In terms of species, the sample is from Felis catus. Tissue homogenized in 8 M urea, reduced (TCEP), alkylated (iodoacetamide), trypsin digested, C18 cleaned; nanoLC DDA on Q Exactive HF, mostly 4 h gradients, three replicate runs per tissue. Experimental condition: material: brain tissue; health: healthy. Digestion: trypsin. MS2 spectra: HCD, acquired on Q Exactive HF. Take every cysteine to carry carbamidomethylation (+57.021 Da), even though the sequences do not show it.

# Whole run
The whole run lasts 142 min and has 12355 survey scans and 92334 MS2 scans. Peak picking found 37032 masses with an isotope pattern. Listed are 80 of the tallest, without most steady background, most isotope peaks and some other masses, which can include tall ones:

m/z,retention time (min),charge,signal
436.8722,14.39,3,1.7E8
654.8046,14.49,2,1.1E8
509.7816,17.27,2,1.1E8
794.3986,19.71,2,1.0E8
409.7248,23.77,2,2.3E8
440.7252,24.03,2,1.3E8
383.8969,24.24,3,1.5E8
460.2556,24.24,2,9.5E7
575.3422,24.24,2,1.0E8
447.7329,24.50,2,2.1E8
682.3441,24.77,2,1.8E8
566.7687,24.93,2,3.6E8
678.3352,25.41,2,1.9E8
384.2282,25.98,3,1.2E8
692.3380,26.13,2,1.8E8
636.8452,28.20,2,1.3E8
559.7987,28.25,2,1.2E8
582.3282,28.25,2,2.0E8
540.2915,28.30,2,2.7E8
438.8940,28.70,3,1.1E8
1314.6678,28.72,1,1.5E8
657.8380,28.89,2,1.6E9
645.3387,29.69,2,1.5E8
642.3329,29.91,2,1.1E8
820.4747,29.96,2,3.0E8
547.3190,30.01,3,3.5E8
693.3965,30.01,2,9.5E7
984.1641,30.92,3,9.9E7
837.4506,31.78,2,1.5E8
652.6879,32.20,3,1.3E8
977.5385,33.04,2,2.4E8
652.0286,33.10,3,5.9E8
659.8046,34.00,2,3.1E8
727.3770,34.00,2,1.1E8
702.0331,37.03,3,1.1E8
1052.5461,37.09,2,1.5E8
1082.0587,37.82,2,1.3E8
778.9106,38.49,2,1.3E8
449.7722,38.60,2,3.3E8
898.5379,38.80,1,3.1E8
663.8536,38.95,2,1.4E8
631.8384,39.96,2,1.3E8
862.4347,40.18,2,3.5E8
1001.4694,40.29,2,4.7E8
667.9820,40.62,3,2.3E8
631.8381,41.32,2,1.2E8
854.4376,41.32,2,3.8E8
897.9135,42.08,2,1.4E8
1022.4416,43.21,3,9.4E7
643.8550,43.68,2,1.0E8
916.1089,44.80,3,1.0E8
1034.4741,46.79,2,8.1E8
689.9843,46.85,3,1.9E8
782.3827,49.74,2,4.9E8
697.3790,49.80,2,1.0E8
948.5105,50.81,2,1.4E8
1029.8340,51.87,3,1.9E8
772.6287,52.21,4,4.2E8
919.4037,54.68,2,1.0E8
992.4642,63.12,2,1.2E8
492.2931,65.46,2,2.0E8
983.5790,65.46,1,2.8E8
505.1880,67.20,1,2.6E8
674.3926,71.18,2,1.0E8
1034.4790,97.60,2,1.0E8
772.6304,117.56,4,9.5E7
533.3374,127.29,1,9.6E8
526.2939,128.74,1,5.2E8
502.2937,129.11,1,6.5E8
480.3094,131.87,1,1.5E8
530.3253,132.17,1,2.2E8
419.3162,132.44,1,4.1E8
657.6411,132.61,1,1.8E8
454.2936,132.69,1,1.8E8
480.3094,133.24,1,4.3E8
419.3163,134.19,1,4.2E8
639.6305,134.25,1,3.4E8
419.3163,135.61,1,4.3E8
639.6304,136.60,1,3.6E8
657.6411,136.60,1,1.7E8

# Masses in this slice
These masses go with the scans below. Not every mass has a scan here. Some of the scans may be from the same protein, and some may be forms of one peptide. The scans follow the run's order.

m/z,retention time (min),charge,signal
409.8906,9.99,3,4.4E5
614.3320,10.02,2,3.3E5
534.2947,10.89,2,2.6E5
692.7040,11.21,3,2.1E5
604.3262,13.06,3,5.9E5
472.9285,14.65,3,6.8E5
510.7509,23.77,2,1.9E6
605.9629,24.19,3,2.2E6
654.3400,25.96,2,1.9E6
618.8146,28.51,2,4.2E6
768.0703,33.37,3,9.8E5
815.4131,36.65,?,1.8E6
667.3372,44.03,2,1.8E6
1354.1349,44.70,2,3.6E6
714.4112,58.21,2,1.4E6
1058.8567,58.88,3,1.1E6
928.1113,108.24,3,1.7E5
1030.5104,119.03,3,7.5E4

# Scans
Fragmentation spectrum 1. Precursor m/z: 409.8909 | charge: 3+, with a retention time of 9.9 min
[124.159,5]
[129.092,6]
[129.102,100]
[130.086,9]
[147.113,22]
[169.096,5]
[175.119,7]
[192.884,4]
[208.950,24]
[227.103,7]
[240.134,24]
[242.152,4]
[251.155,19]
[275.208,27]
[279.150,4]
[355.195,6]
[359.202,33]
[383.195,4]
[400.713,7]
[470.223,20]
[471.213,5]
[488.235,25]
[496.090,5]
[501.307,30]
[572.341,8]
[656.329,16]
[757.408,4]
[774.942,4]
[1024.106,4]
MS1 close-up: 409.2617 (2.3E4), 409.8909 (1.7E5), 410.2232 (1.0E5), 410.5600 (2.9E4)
First choice: KEETPAAPEKK (99%)
Protein: IF rod domain-containing protein (NEFH, A0ABI7ZCU4)
Peak assignments:
129.102 y1-H2O+
501.307 y4+
275.208 y2+
488.235 b4+
240.134 b2-H2O+
147.113 y1+
470.223 b4-H2O+
251.155 y4++
656.329 b6+
130.086 y1-NH3+
572.341 y5+
227.103 int. PE
355.195 int. PEK
471.213 b4-NH3+
169.096 int. PA
242.152 y4-H2O++

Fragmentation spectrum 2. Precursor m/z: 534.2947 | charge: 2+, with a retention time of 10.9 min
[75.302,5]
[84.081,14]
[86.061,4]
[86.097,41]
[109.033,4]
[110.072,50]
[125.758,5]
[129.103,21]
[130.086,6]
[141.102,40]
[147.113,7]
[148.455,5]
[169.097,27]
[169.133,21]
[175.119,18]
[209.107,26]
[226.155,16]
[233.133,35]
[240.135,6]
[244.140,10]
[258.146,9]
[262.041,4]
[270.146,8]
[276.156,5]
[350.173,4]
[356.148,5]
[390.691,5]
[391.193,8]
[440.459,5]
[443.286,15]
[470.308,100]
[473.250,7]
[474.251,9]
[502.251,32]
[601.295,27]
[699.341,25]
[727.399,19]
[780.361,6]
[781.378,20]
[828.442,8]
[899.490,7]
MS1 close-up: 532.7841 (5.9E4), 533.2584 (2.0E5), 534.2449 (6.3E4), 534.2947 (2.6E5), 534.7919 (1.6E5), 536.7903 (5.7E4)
First choice: APATPKPEEK (99%)
Protein: IF rod domain-containing protein (NEFH, A0ABI7ZCU4)
Peak assignments:
141.102 a2+
502.251 y4+
169.097 b2+
129.103 y1-H2O+
727.399 y6+
84.081 imm. K-NH3
258.146 y2-H2O+
828.442 y7+
270.146 int. PAT
147.113 y1+
899.490 y8+
240.135 b3+
130.086 y1-NH3+
276.156 y2+
356.148 int. PEE

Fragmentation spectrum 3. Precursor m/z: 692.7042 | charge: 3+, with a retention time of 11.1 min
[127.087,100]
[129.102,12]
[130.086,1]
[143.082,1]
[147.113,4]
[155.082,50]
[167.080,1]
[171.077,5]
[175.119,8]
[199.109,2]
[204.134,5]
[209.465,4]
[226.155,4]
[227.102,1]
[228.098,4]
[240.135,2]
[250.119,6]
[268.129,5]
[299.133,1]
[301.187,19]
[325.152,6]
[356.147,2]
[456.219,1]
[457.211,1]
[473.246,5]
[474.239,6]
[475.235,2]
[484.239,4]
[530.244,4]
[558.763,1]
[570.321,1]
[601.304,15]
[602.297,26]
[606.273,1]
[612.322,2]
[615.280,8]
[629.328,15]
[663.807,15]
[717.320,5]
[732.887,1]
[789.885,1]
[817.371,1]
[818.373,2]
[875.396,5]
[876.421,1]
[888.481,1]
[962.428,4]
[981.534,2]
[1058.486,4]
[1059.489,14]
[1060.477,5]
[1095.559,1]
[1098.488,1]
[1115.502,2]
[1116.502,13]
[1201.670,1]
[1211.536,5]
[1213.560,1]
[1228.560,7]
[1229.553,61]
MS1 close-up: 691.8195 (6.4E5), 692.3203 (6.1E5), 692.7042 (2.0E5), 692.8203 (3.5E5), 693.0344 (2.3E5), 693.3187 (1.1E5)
First choice: KPEEKPKEEPGKEAPTPGK (90%)
Protein: IF rod domain-containing protein (NEFH, A0ABI7ZCU4)
Peak assignments:
301.187 y3+
129.102 y1-H2O+
204.134 y2+
147.113 y1+
484.239 b4+
226.155 b2+
981.534 y10+
130.086 y1-NH3+
1095.559 b9+
732.887 y14++
570.321 y6+

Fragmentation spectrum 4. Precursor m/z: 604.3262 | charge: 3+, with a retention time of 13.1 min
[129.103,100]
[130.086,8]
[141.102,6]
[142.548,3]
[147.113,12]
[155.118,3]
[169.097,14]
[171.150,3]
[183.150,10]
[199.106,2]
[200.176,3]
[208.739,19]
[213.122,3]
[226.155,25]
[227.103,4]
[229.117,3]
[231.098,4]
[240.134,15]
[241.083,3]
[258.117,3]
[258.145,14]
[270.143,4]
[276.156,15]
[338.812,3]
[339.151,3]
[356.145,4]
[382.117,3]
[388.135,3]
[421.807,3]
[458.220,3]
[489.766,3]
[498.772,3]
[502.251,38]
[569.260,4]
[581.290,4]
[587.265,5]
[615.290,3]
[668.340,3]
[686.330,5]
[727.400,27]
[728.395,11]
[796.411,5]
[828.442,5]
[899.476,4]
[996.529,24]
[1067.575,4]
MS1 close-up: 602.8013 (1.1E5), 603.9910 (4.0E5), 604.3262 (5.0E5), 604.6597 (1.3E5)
First choice: KVEEEKAPATPKPEEK selected as M+1 (99%)
Protein: IF rod domain-containing protein (NEFH, A0ABI7ZCU4)
Peak assignments:
129.103 y1-H2O+
502.251 y4+
727.400 y6+
996.529 y9+
276.156 y2+
240.134 int. APA
258.145 y2-H2O+
147.113 y1+
130.086 y1-NH3+
828.442 y7+
796.411 b7-H2O+
356.145 int. PEE
270.143 int. PAT
1067.575 y10+
581.290 int. PKPEE
899.476 y8+
489.766 y9-H2O++
498.772 y9++
200.176 a2+
388.135 int. EEE

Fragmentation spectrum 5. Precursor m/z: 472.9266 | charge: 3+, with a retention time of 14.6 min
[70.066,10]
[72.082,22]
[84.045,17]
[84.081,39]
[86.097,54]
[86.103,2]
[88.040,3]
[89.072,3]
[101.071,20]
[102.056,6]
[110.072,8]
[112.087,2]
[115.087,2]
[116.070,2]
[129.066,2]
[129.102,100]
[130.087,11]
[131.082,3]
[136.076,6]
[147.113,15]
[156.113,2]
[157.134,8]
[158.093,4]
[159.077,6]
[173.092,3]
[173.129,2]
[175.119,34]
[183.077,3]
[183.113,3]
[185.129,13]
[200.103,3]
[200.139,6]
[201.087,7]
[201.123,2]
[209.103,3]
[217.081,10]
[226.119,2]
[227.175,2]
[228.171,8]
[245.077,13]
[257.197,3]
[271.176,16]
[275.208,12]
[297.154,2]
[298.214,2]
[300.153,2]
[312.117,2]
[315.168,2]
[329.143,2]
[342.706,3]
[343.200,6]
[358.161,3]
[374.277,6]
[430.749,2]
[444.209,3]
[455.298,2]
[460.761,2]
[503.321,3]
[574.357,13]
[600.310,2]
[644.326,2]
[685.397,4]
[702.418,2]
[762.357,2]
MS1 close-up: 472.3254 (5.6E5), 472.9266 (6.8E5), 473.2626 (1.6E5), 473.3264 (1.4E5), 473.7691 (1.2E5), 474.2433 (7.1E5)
First choice: AKDELSAQAEVKK (99%)
Protein: Spectrin beta chain (SPTBN2, A0ABI8ASC8)
Peak assignments:
129.102 y1-H2O+
86.097 imm. L/I
84.081 imm. K-NH3
72.082 imm. V
101.071 imm. Q
84.045 imm. E-H2O
147.113 y1+
574.357 y5+
275.208 y2+
130.087 y1-NH3+
102.056 imm. E
200.139 b2+
343.200 y6-NH3++
374.277 y3+
685.397 y6-NH3+
358.161 int. DEL
183.113 b2-NH3+
503.321 y4+
257.197 y2-H2O+
444.209 b4+
342.706 y6-H2O++
88.040 imm. D
702.418 y6+
315.168 b3+
644.326 b6+
430.749 y8++
297.154 b3-H2O+

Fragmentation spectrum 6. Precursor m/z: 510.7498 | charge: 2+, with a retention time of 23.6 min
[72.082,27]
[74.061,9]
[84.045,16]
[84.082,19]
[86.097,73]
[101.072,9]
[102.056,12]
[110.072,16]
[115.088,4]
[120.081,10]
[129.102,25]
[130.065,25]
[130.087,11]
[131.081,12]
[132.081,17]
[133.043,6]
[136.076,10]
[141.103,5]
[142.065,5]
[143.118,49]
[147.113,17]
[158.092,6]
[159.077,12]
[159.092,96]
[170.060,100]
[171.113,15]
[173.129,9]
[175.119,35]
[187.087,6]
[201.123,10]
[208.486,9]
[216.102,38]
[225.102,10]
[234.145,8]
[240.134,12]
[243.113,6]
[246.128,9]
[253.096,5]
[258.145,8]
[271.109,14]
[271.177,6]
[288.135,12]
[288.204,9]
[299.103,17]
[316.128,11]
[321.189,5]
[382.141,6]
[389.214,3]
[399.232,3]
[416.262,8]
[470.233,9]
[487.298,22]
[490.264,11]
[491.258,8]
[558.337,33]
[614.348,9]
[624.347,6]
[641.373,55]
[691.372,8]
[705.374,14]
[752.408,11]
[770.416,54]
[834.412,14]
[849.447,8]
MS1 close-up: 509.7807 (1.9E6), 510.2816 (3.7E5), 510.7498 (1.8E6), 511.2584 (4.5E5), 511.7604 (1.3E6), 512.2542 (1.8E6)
First choice: WEM[Oxidation]AAQLR (99%)
Protein: IF rod domain-containing protein (NEFH, A0ABI7ZCU4)
Peak assignments:
159.092 imm. W
86.097 imm. L/I
641.373 y6-CH4SO+
770.416 y7-CH4SO+
175.119 y1+
558.337 y5+
487.298 y4+
84.045 imm. E-H2O
834.412 y7+
705.374 y6+
288.135 a2+
102.056 imm. E
316.128 b2+
101.072 imm. Q
288.204 y2+
416.262 y3+
158.092 y1-NH3+
271.177 y2-NH3+
399.232 y3-NH3+

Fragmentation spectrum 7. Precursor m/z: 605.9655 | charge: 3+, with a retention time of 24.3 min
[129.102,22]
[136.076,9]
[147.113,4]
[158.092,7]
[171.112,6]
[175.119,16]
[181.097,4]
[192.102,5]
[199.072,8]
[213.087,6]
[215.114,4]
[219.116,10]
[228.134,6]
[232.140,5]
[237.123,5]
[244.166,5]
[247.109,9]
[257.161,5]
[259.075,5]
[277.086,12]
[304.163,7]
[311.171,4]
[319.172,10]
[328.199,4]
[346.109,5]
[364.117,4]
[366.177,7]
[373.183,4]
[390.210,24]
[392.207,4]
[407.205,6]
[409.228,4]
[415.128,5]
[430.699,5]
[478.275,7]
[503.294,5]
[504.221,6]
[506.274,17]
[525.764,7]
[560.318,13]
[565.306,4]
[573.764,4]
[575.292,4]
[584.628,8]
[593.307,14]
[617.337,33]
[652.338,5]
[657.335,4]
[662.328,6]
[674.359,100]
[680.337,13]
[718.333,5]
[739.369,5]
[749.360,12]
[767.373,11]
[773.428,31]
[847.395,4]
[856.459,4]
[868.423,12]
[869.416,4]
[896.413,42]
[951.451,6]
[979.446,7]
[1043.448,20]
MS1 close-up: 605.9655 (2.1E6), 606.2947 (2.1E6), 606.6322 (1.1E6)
First choice: RSYVSSSEM[Oxidation]VGGGLASGR (99%)
Protein: Glial fibrillary acidic protein (GFAP, A0ABI7WV05)
Peak assignments:
674.359 y8+
896.413 b8+
617.337 y7+
773.428 y9+
390.210 y4+
1043.448 b9+
506.274 b4+
175.119 y1+
593.307 b5+
680.337 b6+
560.318 y6+
749.360 b15++
277.086 int. EM[Oxidation]
868.423 a8+
767.373 b7+
319.172 y3+
219.116 int. M[Oxidation]V-CO
136.076 imm. Y
247.109 int. M[Oxidation]V
584.628 precursor-CH4SO+++
158.092 y1-NH3+
979.446 b9-CH4SO+
478.275 a4+
662.328 b6-H2O+
407.205 b3+
171.112 int. GL
228.134 int. GGL
346.109 int. SEM[Oxidation]-H2O
232.140 y2+
652.338 a6+
503.294 y5+
259.075 int. EM[Oxidation]-H2O
575.292 b5-H2O+
373.183 y4-NH3+
364.117 int. SEM[Oxidation]
215.114 y2-NH3+
657.335 y8-NH3+
565.306 a5+

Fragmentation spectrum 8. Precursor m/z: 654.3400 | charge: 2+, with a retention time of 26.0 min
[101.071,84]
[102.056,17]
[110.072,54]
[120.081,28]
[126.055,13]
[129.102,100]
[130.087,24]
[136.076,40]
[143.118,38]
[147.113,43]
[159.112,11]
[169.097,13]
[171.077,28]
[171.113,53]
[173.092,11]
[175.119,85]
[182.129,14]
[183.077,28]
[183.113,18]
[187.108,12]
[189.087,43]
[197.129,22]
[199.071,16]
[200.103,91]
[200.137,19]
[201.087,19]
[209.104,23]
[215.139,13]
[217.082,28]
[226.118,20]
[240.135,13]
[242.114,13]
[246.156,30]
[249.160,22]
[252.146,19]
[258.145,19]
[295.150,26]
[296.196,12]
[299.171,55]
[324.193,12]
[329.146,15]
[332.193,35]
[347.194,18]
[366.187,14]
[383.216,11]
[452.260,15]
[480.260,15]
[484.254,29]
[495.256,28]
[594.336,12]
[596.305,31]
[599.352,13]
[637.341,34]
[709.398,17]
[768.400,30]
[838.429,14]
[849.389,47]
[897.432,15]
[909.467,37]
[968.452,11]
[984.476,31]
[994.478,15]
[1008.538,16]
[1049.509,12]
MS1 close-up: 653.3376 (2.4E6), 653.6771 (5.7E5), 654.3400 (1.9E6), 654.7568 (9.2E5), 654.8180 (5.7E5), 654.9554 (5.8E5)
First choice: [Gln->pyro-Glu]-QLVSEGNIHAEK (99%)
Protein: Spectrin beta chain (SPTBN2, A0ABI8ASC8)
Peak assignments:
129.102 y1-H2O+
101.071 imm. Q
110.072 imm. H
147.113 y1+
984.476 y9+
768.400 y7+
484.254 y4+
130.087 y1-NH3+
197.129 a2+
258.145 y2-H2O+
347.194 y3+
102.056 imm. E
897.432 y8+
324.193 b3+
296.196 a3+
Another precursor seems to contribute: VAQVAEITYGQK, 2+, precursor 653.84. Ions: b2+ 171.113, b3+ 299.171, y3+ 332.193, y4+ 495.256, y5+ 596.305, y7+ 838.429, y8+ 909.467, y9+ 1008.538

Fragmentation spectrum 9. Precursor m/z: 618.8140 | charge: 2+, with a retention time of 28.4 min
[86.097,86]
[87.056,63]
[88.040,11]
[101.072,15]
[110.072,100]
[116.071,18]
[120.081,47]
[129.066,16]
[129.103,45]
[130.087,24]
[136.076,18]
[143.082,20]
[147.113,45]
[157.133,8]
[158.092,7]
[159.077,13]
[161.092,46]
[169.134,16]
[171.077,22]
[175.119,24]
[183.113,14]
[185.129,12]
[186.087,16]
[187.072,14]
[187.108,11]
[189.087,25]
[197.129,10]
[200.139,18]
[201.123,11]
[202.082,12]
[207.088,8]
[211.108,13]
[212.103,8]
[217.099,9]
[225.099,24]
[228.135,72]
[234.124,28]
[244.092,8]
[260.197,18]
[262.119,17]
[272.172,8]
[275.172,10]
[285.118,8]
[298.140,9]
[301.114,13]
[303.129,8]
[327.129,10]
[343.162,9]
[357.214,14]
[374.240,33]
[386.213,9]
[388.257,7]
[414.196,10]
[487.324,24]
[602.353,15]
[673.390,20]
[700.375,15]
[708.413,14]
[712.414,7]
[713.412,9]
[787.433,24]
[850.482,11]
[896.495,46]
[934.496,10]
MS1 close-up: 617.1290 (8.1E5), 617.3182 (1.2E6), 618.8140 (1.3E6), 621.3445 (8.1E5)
First choice: TSNFNADINLK (99%)
Protein: Complement component C9 (C9, A0ABI8A5A3)
Peak assignments:
86.097 imm. L/I
87.056 imm. N
120.081 imm. F
161.092 a2+
129.103 y1-H2O+
147.113 y1+
374.240 y3+
189.087 b2+
487.324 y4+
787.433 y7+
130.087 y1-NH3+
171.077 b2-H2O+
673.390 y6+
260.197 y2+
602.353 y5+
357.214 y3-NH3+
301.114 int. NAD
88.040 imm. D
414.196 int. NADI
934.496 y8+
343.162 int. DIN
285.118 b3-H2O+
303.129 b3+

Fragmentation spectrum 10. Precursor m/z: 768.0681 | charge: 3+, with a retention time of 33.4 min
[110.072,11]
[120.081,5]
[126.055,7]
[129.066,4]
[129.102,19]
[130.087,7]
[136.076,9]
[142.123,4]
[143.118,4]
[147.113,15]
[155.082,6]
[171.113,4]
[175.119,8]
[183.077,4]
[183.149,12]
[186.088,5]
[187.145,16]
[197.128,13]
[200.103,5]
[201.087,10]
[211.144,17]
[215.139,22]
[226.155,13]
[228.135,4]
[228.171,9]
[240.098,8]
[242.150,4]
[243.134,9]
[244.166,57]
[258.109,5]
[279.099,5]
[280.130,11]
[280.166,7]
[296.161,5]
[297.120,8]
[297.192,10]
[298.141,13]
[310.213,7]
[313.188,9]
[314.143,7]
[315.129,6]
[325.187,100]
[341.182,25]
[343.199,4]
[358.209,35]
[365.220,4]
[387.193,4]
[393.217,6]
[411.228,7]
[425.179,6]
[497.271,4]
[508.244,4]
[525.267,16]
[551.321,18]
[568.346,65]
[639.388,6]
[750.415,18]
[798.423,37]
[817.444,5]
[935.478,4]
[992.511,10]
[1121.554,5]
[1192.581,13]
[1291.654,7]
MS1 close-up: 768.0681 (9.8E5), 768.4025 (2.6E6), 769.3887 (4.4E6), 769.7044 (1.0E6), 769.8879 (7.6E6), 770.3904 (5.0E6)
First choice: LTLEQGQQLVAEGHPGAGQAAAR (90%)
Protein: Spectrin beta chain (SPTBN2, A0ABI8ASC8)
Peak assignments:
798.423 y9+
215.139 b2+
187.145 a2+
1192.581 y13+
197.128 b2-H2O+
110.072 imm. H
992.511 y11+
175.119 y1+
1291.654 y14+
310.213 b3-H2O+
1121.554 y12+
935.478 y10+

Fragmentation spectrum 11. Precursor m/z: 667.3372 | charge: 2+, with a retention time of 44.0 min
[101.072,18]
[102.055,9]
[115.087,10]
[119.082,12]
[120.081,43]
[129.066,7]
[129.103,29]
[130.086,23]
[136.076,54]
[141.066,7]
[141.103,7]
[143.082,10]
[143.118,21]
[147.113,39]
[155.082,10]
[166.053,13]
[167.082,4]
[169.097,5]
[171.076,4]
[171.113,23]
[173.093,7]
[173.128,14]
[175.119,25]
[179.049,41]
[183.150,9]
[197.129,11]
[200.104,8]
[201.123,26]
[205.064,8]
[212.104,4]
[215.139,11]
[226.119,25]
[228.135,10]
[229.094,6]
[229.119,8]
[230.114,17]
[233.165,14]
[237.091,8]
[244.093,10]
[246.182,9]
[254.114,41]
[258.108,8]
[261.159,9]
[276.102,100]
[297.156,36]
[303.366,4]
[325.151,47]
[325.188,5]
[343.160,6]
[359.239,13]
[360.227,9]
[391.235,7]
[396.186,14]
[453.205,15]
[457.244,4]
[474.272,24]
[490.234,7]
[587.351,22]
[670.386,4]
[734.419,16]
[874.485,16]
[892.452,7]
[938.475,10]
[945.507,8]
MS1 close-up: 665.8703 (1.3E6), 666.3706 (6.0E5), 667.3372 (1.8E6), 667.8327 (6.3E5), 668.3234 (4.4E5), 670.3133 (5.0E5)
First choice: [Gln->pyro-Glu]-QAAAAGM[Oxidation]FLNNVK (99%)
Protein: Fructose-2,6-bisphosphatase TIGAR (TIGAR, A0ABI7XES6)
Peak assignments:
276.102 int. AGM[Oxidation]
325.151 b4+
120.081 imm. F
254.114 b3+
147.113 y1+
297.156 a4+
129.103 y1-H2O+
226.119 a3+
474.272 y4+
130.086 y1-NH3+
587.351 y5+
101.072 imm. Q
734.419 y6+
453.205 b6+
396.186 b5+
166.053 b2-NH3+
155.082 a2+
938.475 y8+
246.182 y2+
360.227 y3+
200.104 int. AAG
237.091 b3-NH3+
457.244 y4-NH3+

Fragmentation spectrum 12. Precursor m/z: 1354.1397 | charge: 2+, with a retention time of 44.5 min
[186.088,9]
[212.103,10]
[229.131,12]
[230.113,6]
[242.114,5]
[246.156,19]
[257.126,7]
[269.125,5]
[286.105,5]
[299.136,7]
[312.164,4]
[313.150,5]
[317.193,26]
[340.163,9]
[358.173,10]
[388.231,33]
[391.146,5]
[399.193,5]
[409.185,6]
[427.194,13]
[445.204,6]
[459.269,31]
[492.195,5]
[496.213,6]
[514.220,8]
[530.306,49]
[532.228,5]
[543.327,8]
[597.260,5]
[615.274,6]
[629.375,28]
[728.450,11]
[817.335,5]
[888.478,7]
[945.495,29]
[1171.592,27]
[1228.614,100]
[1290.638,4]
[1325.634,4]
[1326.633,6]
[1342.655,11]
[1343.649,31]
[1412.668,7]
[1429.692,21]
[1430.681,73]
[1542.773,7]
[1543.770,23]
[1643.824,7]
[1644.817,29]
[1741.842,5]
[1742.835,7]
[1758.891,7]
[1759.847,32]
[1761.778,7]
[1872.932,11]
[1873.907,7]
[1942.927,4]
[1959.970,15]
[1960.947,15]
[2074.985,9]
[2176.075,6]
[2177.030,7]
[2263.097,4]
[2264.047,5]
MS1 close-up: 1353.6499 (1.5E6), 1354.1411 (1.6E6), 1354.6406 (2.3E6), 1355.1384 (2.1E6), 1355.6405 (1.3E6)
First choice: GAGATSSTDSLDTLSN[Deamidated]GPEGCVVAAAAAR (98%)
Protein: IF rod domain-containing protein (NEFH, A0ABI7ZCU4)
Peak assignments:
1228.614 y13+
1430.681 y15+
530.306 y6+
388.231 y4+
1759.847 y18+
459.269 y5+
1343.649 y14+
1644.817 y17+
945.495 y10+
629.375 y7+
1171.592 y12+
317.193 y3+
1543.770 y16+
246.156 y2+
1959.970 y20+
427.194 b6-H2O+
229.131 y2-NH3+
728.450 y8+
1872.932 y19+
212.103 int. GAT-H2O
358.173 b5+
340.163 b5-H2O+
2074.985 y21+
186.088 b3+
514.220 b7-H2O+
257.126 b4+
1412.668 y15-H2O+
1742.835 y18-NH3+
888.478 y9+
230.113 int. GAT
615.274 b8-H2O+
445.204 b6+
1326.633 y14-NH3+
817.335 b10-H2O+
1741.842 y18-H2O+
391.146 int. SSTD
1325.634 y28++
1942.927 y20-NH3+

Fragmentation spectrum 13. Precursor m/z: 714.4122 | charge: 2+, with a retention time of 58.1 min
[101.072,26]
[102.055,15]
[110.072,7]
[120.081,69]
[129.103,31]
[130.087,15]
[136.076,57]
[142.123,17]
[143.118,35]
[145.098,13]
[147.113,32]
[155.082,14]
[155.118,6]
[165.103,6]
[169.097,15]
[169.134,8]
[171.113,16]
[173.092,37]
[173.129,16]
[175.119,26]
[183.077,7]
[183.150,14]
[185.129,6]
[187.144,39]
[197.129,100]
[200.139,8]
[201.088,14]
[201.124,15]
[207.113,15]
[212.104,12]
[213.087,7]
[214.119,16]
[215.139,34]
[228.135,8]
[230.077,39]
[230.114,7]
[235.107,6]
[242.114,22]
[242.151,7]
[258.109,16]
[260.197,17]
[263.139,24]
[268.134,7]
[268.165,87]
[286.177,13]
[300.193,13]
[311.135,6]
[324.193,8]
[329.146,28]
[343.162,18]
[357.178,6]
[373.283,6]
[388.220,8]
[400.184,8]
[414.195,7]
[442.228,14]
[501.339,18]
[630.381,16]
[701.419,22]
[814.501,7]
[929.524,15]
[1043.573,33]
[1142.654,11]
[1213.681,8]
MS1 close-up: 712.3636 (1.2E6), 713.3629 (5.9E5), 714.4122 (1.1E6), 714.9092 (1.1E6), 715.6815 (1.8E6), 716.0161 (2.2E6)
First choice: ITAVNDIAEQLLK (99%)
Protein: Spectrin beta chain (SPTBN2, A0ABI8ASC8)
Peak assignments:
197.129 b2-H2O+
268.165 b3-H2O+
187.144 a2+
215.139 b2+
1043.573 y9+
147.113 y1+
129.103 y1-H2O+
329.146 int. VND
101.072 imm. Q
701.419 y6+
501.339 y4+
343.162 int. NDI
260.197 y2+
630.381 y5+
130.087 y1-NH3+
102.055 imm. E
929.524 y8+
442.228 int. VNDI
286.177 b3+
1142.654 y10+
1213.681 y11+
400.184 int. AVND
814.501 y7+
414.195 int. NDIA
373.283 y3+

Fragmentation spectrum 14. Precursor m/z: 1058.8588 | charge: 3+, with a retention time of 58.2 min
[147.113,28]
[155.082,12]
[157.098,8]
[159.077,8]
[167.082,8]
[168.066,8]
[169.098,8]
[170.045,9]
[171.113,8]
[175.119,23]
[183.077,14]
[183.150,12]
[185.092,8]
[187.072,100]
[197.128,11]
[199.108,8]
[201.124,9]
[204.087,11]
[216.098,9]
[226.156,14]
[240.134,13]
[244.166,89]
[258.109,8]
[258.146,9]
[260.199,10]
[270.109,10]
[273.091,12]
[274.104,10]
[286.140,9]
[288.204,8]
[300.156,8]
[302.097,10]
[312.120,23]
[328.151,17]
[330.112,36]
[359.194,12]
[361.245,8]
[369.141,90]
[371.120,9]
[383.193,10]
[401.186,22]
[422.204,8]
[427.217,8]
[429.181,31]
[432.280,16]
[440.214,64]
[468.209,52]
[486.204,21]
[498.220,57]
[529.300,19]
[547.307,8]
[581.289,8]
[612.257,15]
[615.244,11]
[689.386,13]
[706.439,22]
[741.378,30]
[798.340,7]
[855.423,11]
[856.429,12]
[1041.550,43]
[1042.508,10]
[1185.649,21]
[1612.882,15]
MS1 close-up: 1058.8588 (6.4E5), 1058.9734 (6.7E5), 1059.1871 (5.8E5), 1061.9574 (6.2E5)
First choice: QAEGVLSSQEYVLSHTEMPGTLQAADATIK (60%)
Protein: Spectrin beta chain (SPTBN2, A0ABI8ASC8), if the peptide is right
Peak assignments:
369.141 b4-NH3+
468.209 b5-NH3+
147.113 y1+
312.120 b3-NH3+
1185.649 y12+
529.300 y5-H2O+
432.280 y4+
183.077 b2-NH3+
689.386 y7+
856.429 b16-H2O++
260.199 y2+
286.140 int. EGV
581.289 b6-NH3+
361.245 y3+
258.109 int. AEG
547.307 y5+

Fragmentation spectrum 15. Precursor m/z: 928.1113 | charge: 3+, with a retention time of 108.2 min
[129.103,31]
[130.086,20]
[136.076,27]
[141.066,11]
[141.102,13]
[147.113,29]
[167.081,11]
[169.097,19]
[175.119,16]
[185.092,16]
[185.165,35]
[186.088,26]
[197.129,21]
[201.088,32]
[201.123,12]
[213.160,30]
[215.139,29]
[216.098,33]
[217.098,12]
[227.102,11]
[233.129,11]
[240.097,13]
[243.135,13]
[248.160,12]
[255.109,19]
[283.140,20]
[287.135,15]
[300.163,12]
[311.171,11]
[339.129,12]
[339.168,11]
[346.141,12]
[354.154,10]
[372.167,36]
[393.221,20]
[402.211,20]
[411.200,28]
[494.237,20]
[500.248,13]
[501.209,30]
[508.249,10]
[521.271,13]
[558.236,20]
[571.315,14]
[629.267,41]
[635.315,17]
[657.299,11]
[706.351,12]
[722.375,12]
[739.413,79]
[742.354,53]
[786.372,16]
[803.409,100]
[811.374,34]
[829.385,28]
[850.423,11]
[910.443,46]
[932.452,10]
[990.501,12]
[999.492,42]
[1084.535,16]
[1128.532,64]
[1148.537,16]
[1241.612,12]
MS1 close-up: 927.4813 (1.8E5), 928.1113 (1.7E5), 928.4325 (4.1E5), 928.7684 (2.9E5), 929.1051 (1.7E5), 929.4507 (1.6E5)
First choice: AYHEQLSVAEITNACFEPSNQM[Oxidation]VK (99%)
Protein: a variant or close relative of Tubulin alpha chain (TUBA1B, A0ABI7ZID7)
Peak assignments:
1128.532 b10+
742.354 b6+
910.443 b8-H2O+
999.492 b9+
629.267 b5+
372.167 b3+
811.374 b7-H2O+
129.103 y1-H2O+
501.209 b4+
147.113 y1+
829.385 b7+
136.076 imm. Y
393.221 y3+
130.086 y1-NH3+
635.315 y5+
287.135 int. TNA
521.271 y4+
500.248 b9++
1241.612 b11+
217.098 b2-H2O+
354.154 b3-H2O+
508.249 int. HEQL

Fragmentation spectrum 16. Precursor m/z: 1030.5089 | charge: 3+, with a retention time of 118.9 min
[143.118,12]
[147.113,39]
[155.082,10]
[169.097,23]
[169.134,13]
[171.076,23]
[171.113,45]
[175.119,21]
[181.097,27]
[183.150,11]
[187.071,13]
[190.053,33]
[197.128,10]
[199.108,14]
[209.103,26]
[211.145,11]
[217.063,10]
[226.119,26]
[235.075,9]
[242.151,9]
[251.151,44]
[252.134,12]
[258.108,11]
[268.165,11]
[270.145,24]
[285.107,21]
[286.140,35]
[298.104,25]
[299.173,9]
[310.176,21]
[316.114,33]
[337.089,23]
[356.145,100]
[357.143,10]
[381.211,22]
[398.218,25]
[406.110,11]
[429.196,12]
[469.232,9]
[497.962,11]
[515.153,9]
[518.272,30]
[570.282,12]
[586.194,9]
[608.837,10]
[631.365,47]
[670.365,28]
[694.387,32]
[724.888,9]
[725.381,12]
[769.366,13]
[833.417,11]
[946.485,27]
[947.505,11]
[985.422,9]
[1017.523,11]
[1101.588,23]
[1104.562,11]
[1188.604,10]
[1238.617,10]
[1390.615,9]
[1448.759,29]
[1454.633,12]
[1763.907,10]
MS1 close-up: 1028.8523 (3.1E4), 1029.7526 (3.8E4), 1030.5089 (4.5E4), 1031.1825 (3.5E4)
First choice: [Acetyl]-M[Oxidation]M[Oxidation]SFSGADALLGAPFAPLHGGGSLHYALAR (90%)
Protein: IF rod domain-containing protein (NEFH, A0ABI7ZCU4)
Peak assignments:
190.053 b1+
1448.759 y14+
946.485 y19++
337.089 b2+
1101.588 y11+
175.119 y1+
406.110 b3-H2O+
1763.907 y17+
1238.617 y12+
724.888 y14++

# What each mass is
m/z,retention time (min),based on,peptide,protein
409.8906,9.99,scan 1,KEETPAAPEKK,NEFH
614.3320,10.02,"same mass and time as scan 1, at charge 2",KEETPAAPEKK,NEFH
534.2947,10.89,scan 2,APATPKPEEK,NEFH
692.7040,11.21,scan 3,KPEEKPKEEPGKEAPTPGK,NEFH
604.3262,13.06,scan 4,KVEEEKAPATPKPEEK selected as M+1,NEFH
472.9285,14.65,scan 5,AKDELSAQAEVKK,SPTBN2
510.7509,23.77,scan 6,WEM[Oxidation]AAQLR,NEFH
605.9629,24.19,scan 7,RSYVSSSEM[Oxidation]VGGGLASGR,GFAP
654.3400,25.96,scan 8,[Gln->pyro-Glu]-QLVSEGNIHAEK,SPTBN2
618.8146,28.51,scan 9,TSNFNADINLK,Complement component C9 (A0ABI8A5A3)
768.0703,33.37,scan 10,LTLEQGQQLVAEGHPGAGQAAAR,SPTBN2
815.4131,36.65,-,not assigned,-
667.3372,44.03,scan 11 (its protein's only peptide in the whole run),[Gln->pyro-Glu]-QAAAAGM[Oxidation]FLNNVK,TIGAR (rests on one peptide)
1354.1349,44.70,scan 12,GAGATSSTDSLDTLSN[Deamidated]GPEGCVVAAAAAR,NEFH
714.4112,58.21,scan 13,ITAVNDIAEQLLK,SPTBN2
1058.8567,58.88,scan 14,QAEGVLSSQEYVLSHTEMPGTLQAADATIK (uncertain),"SPTBN2, if the peptide is right"
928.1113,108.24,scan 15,AYHEQLSVAEITNACFEPSNQM[Oxidation]VK,a variant or close relative of TUBA1B
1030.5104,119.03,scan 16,[Acetyl]-M[Oxidation]M[Oxidation]SFSGADALLGAPFAPLHGGGSLHYALAR,NEFH

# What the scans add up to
- Scans 1, 2, 3, 4, 6, 12 and 16: 7 peptides of IF rod domain-containing protein (NEFH, A0ABI7ZCU4). These scans cover residues 1-30, 64-92, 373-380, 916-931, 1026-1036 and 1047-1065 of its 1098 residues.
- Scans 5, 8, 10 and 13: 4 peptides of Spectrin beta chain (SPTBN2, A0ABI8ASC8). These scans cover residues 723-745, 932-944, 1261-1272 and 1641-1653 of its 2414 residues. Scan 14 may belong here too.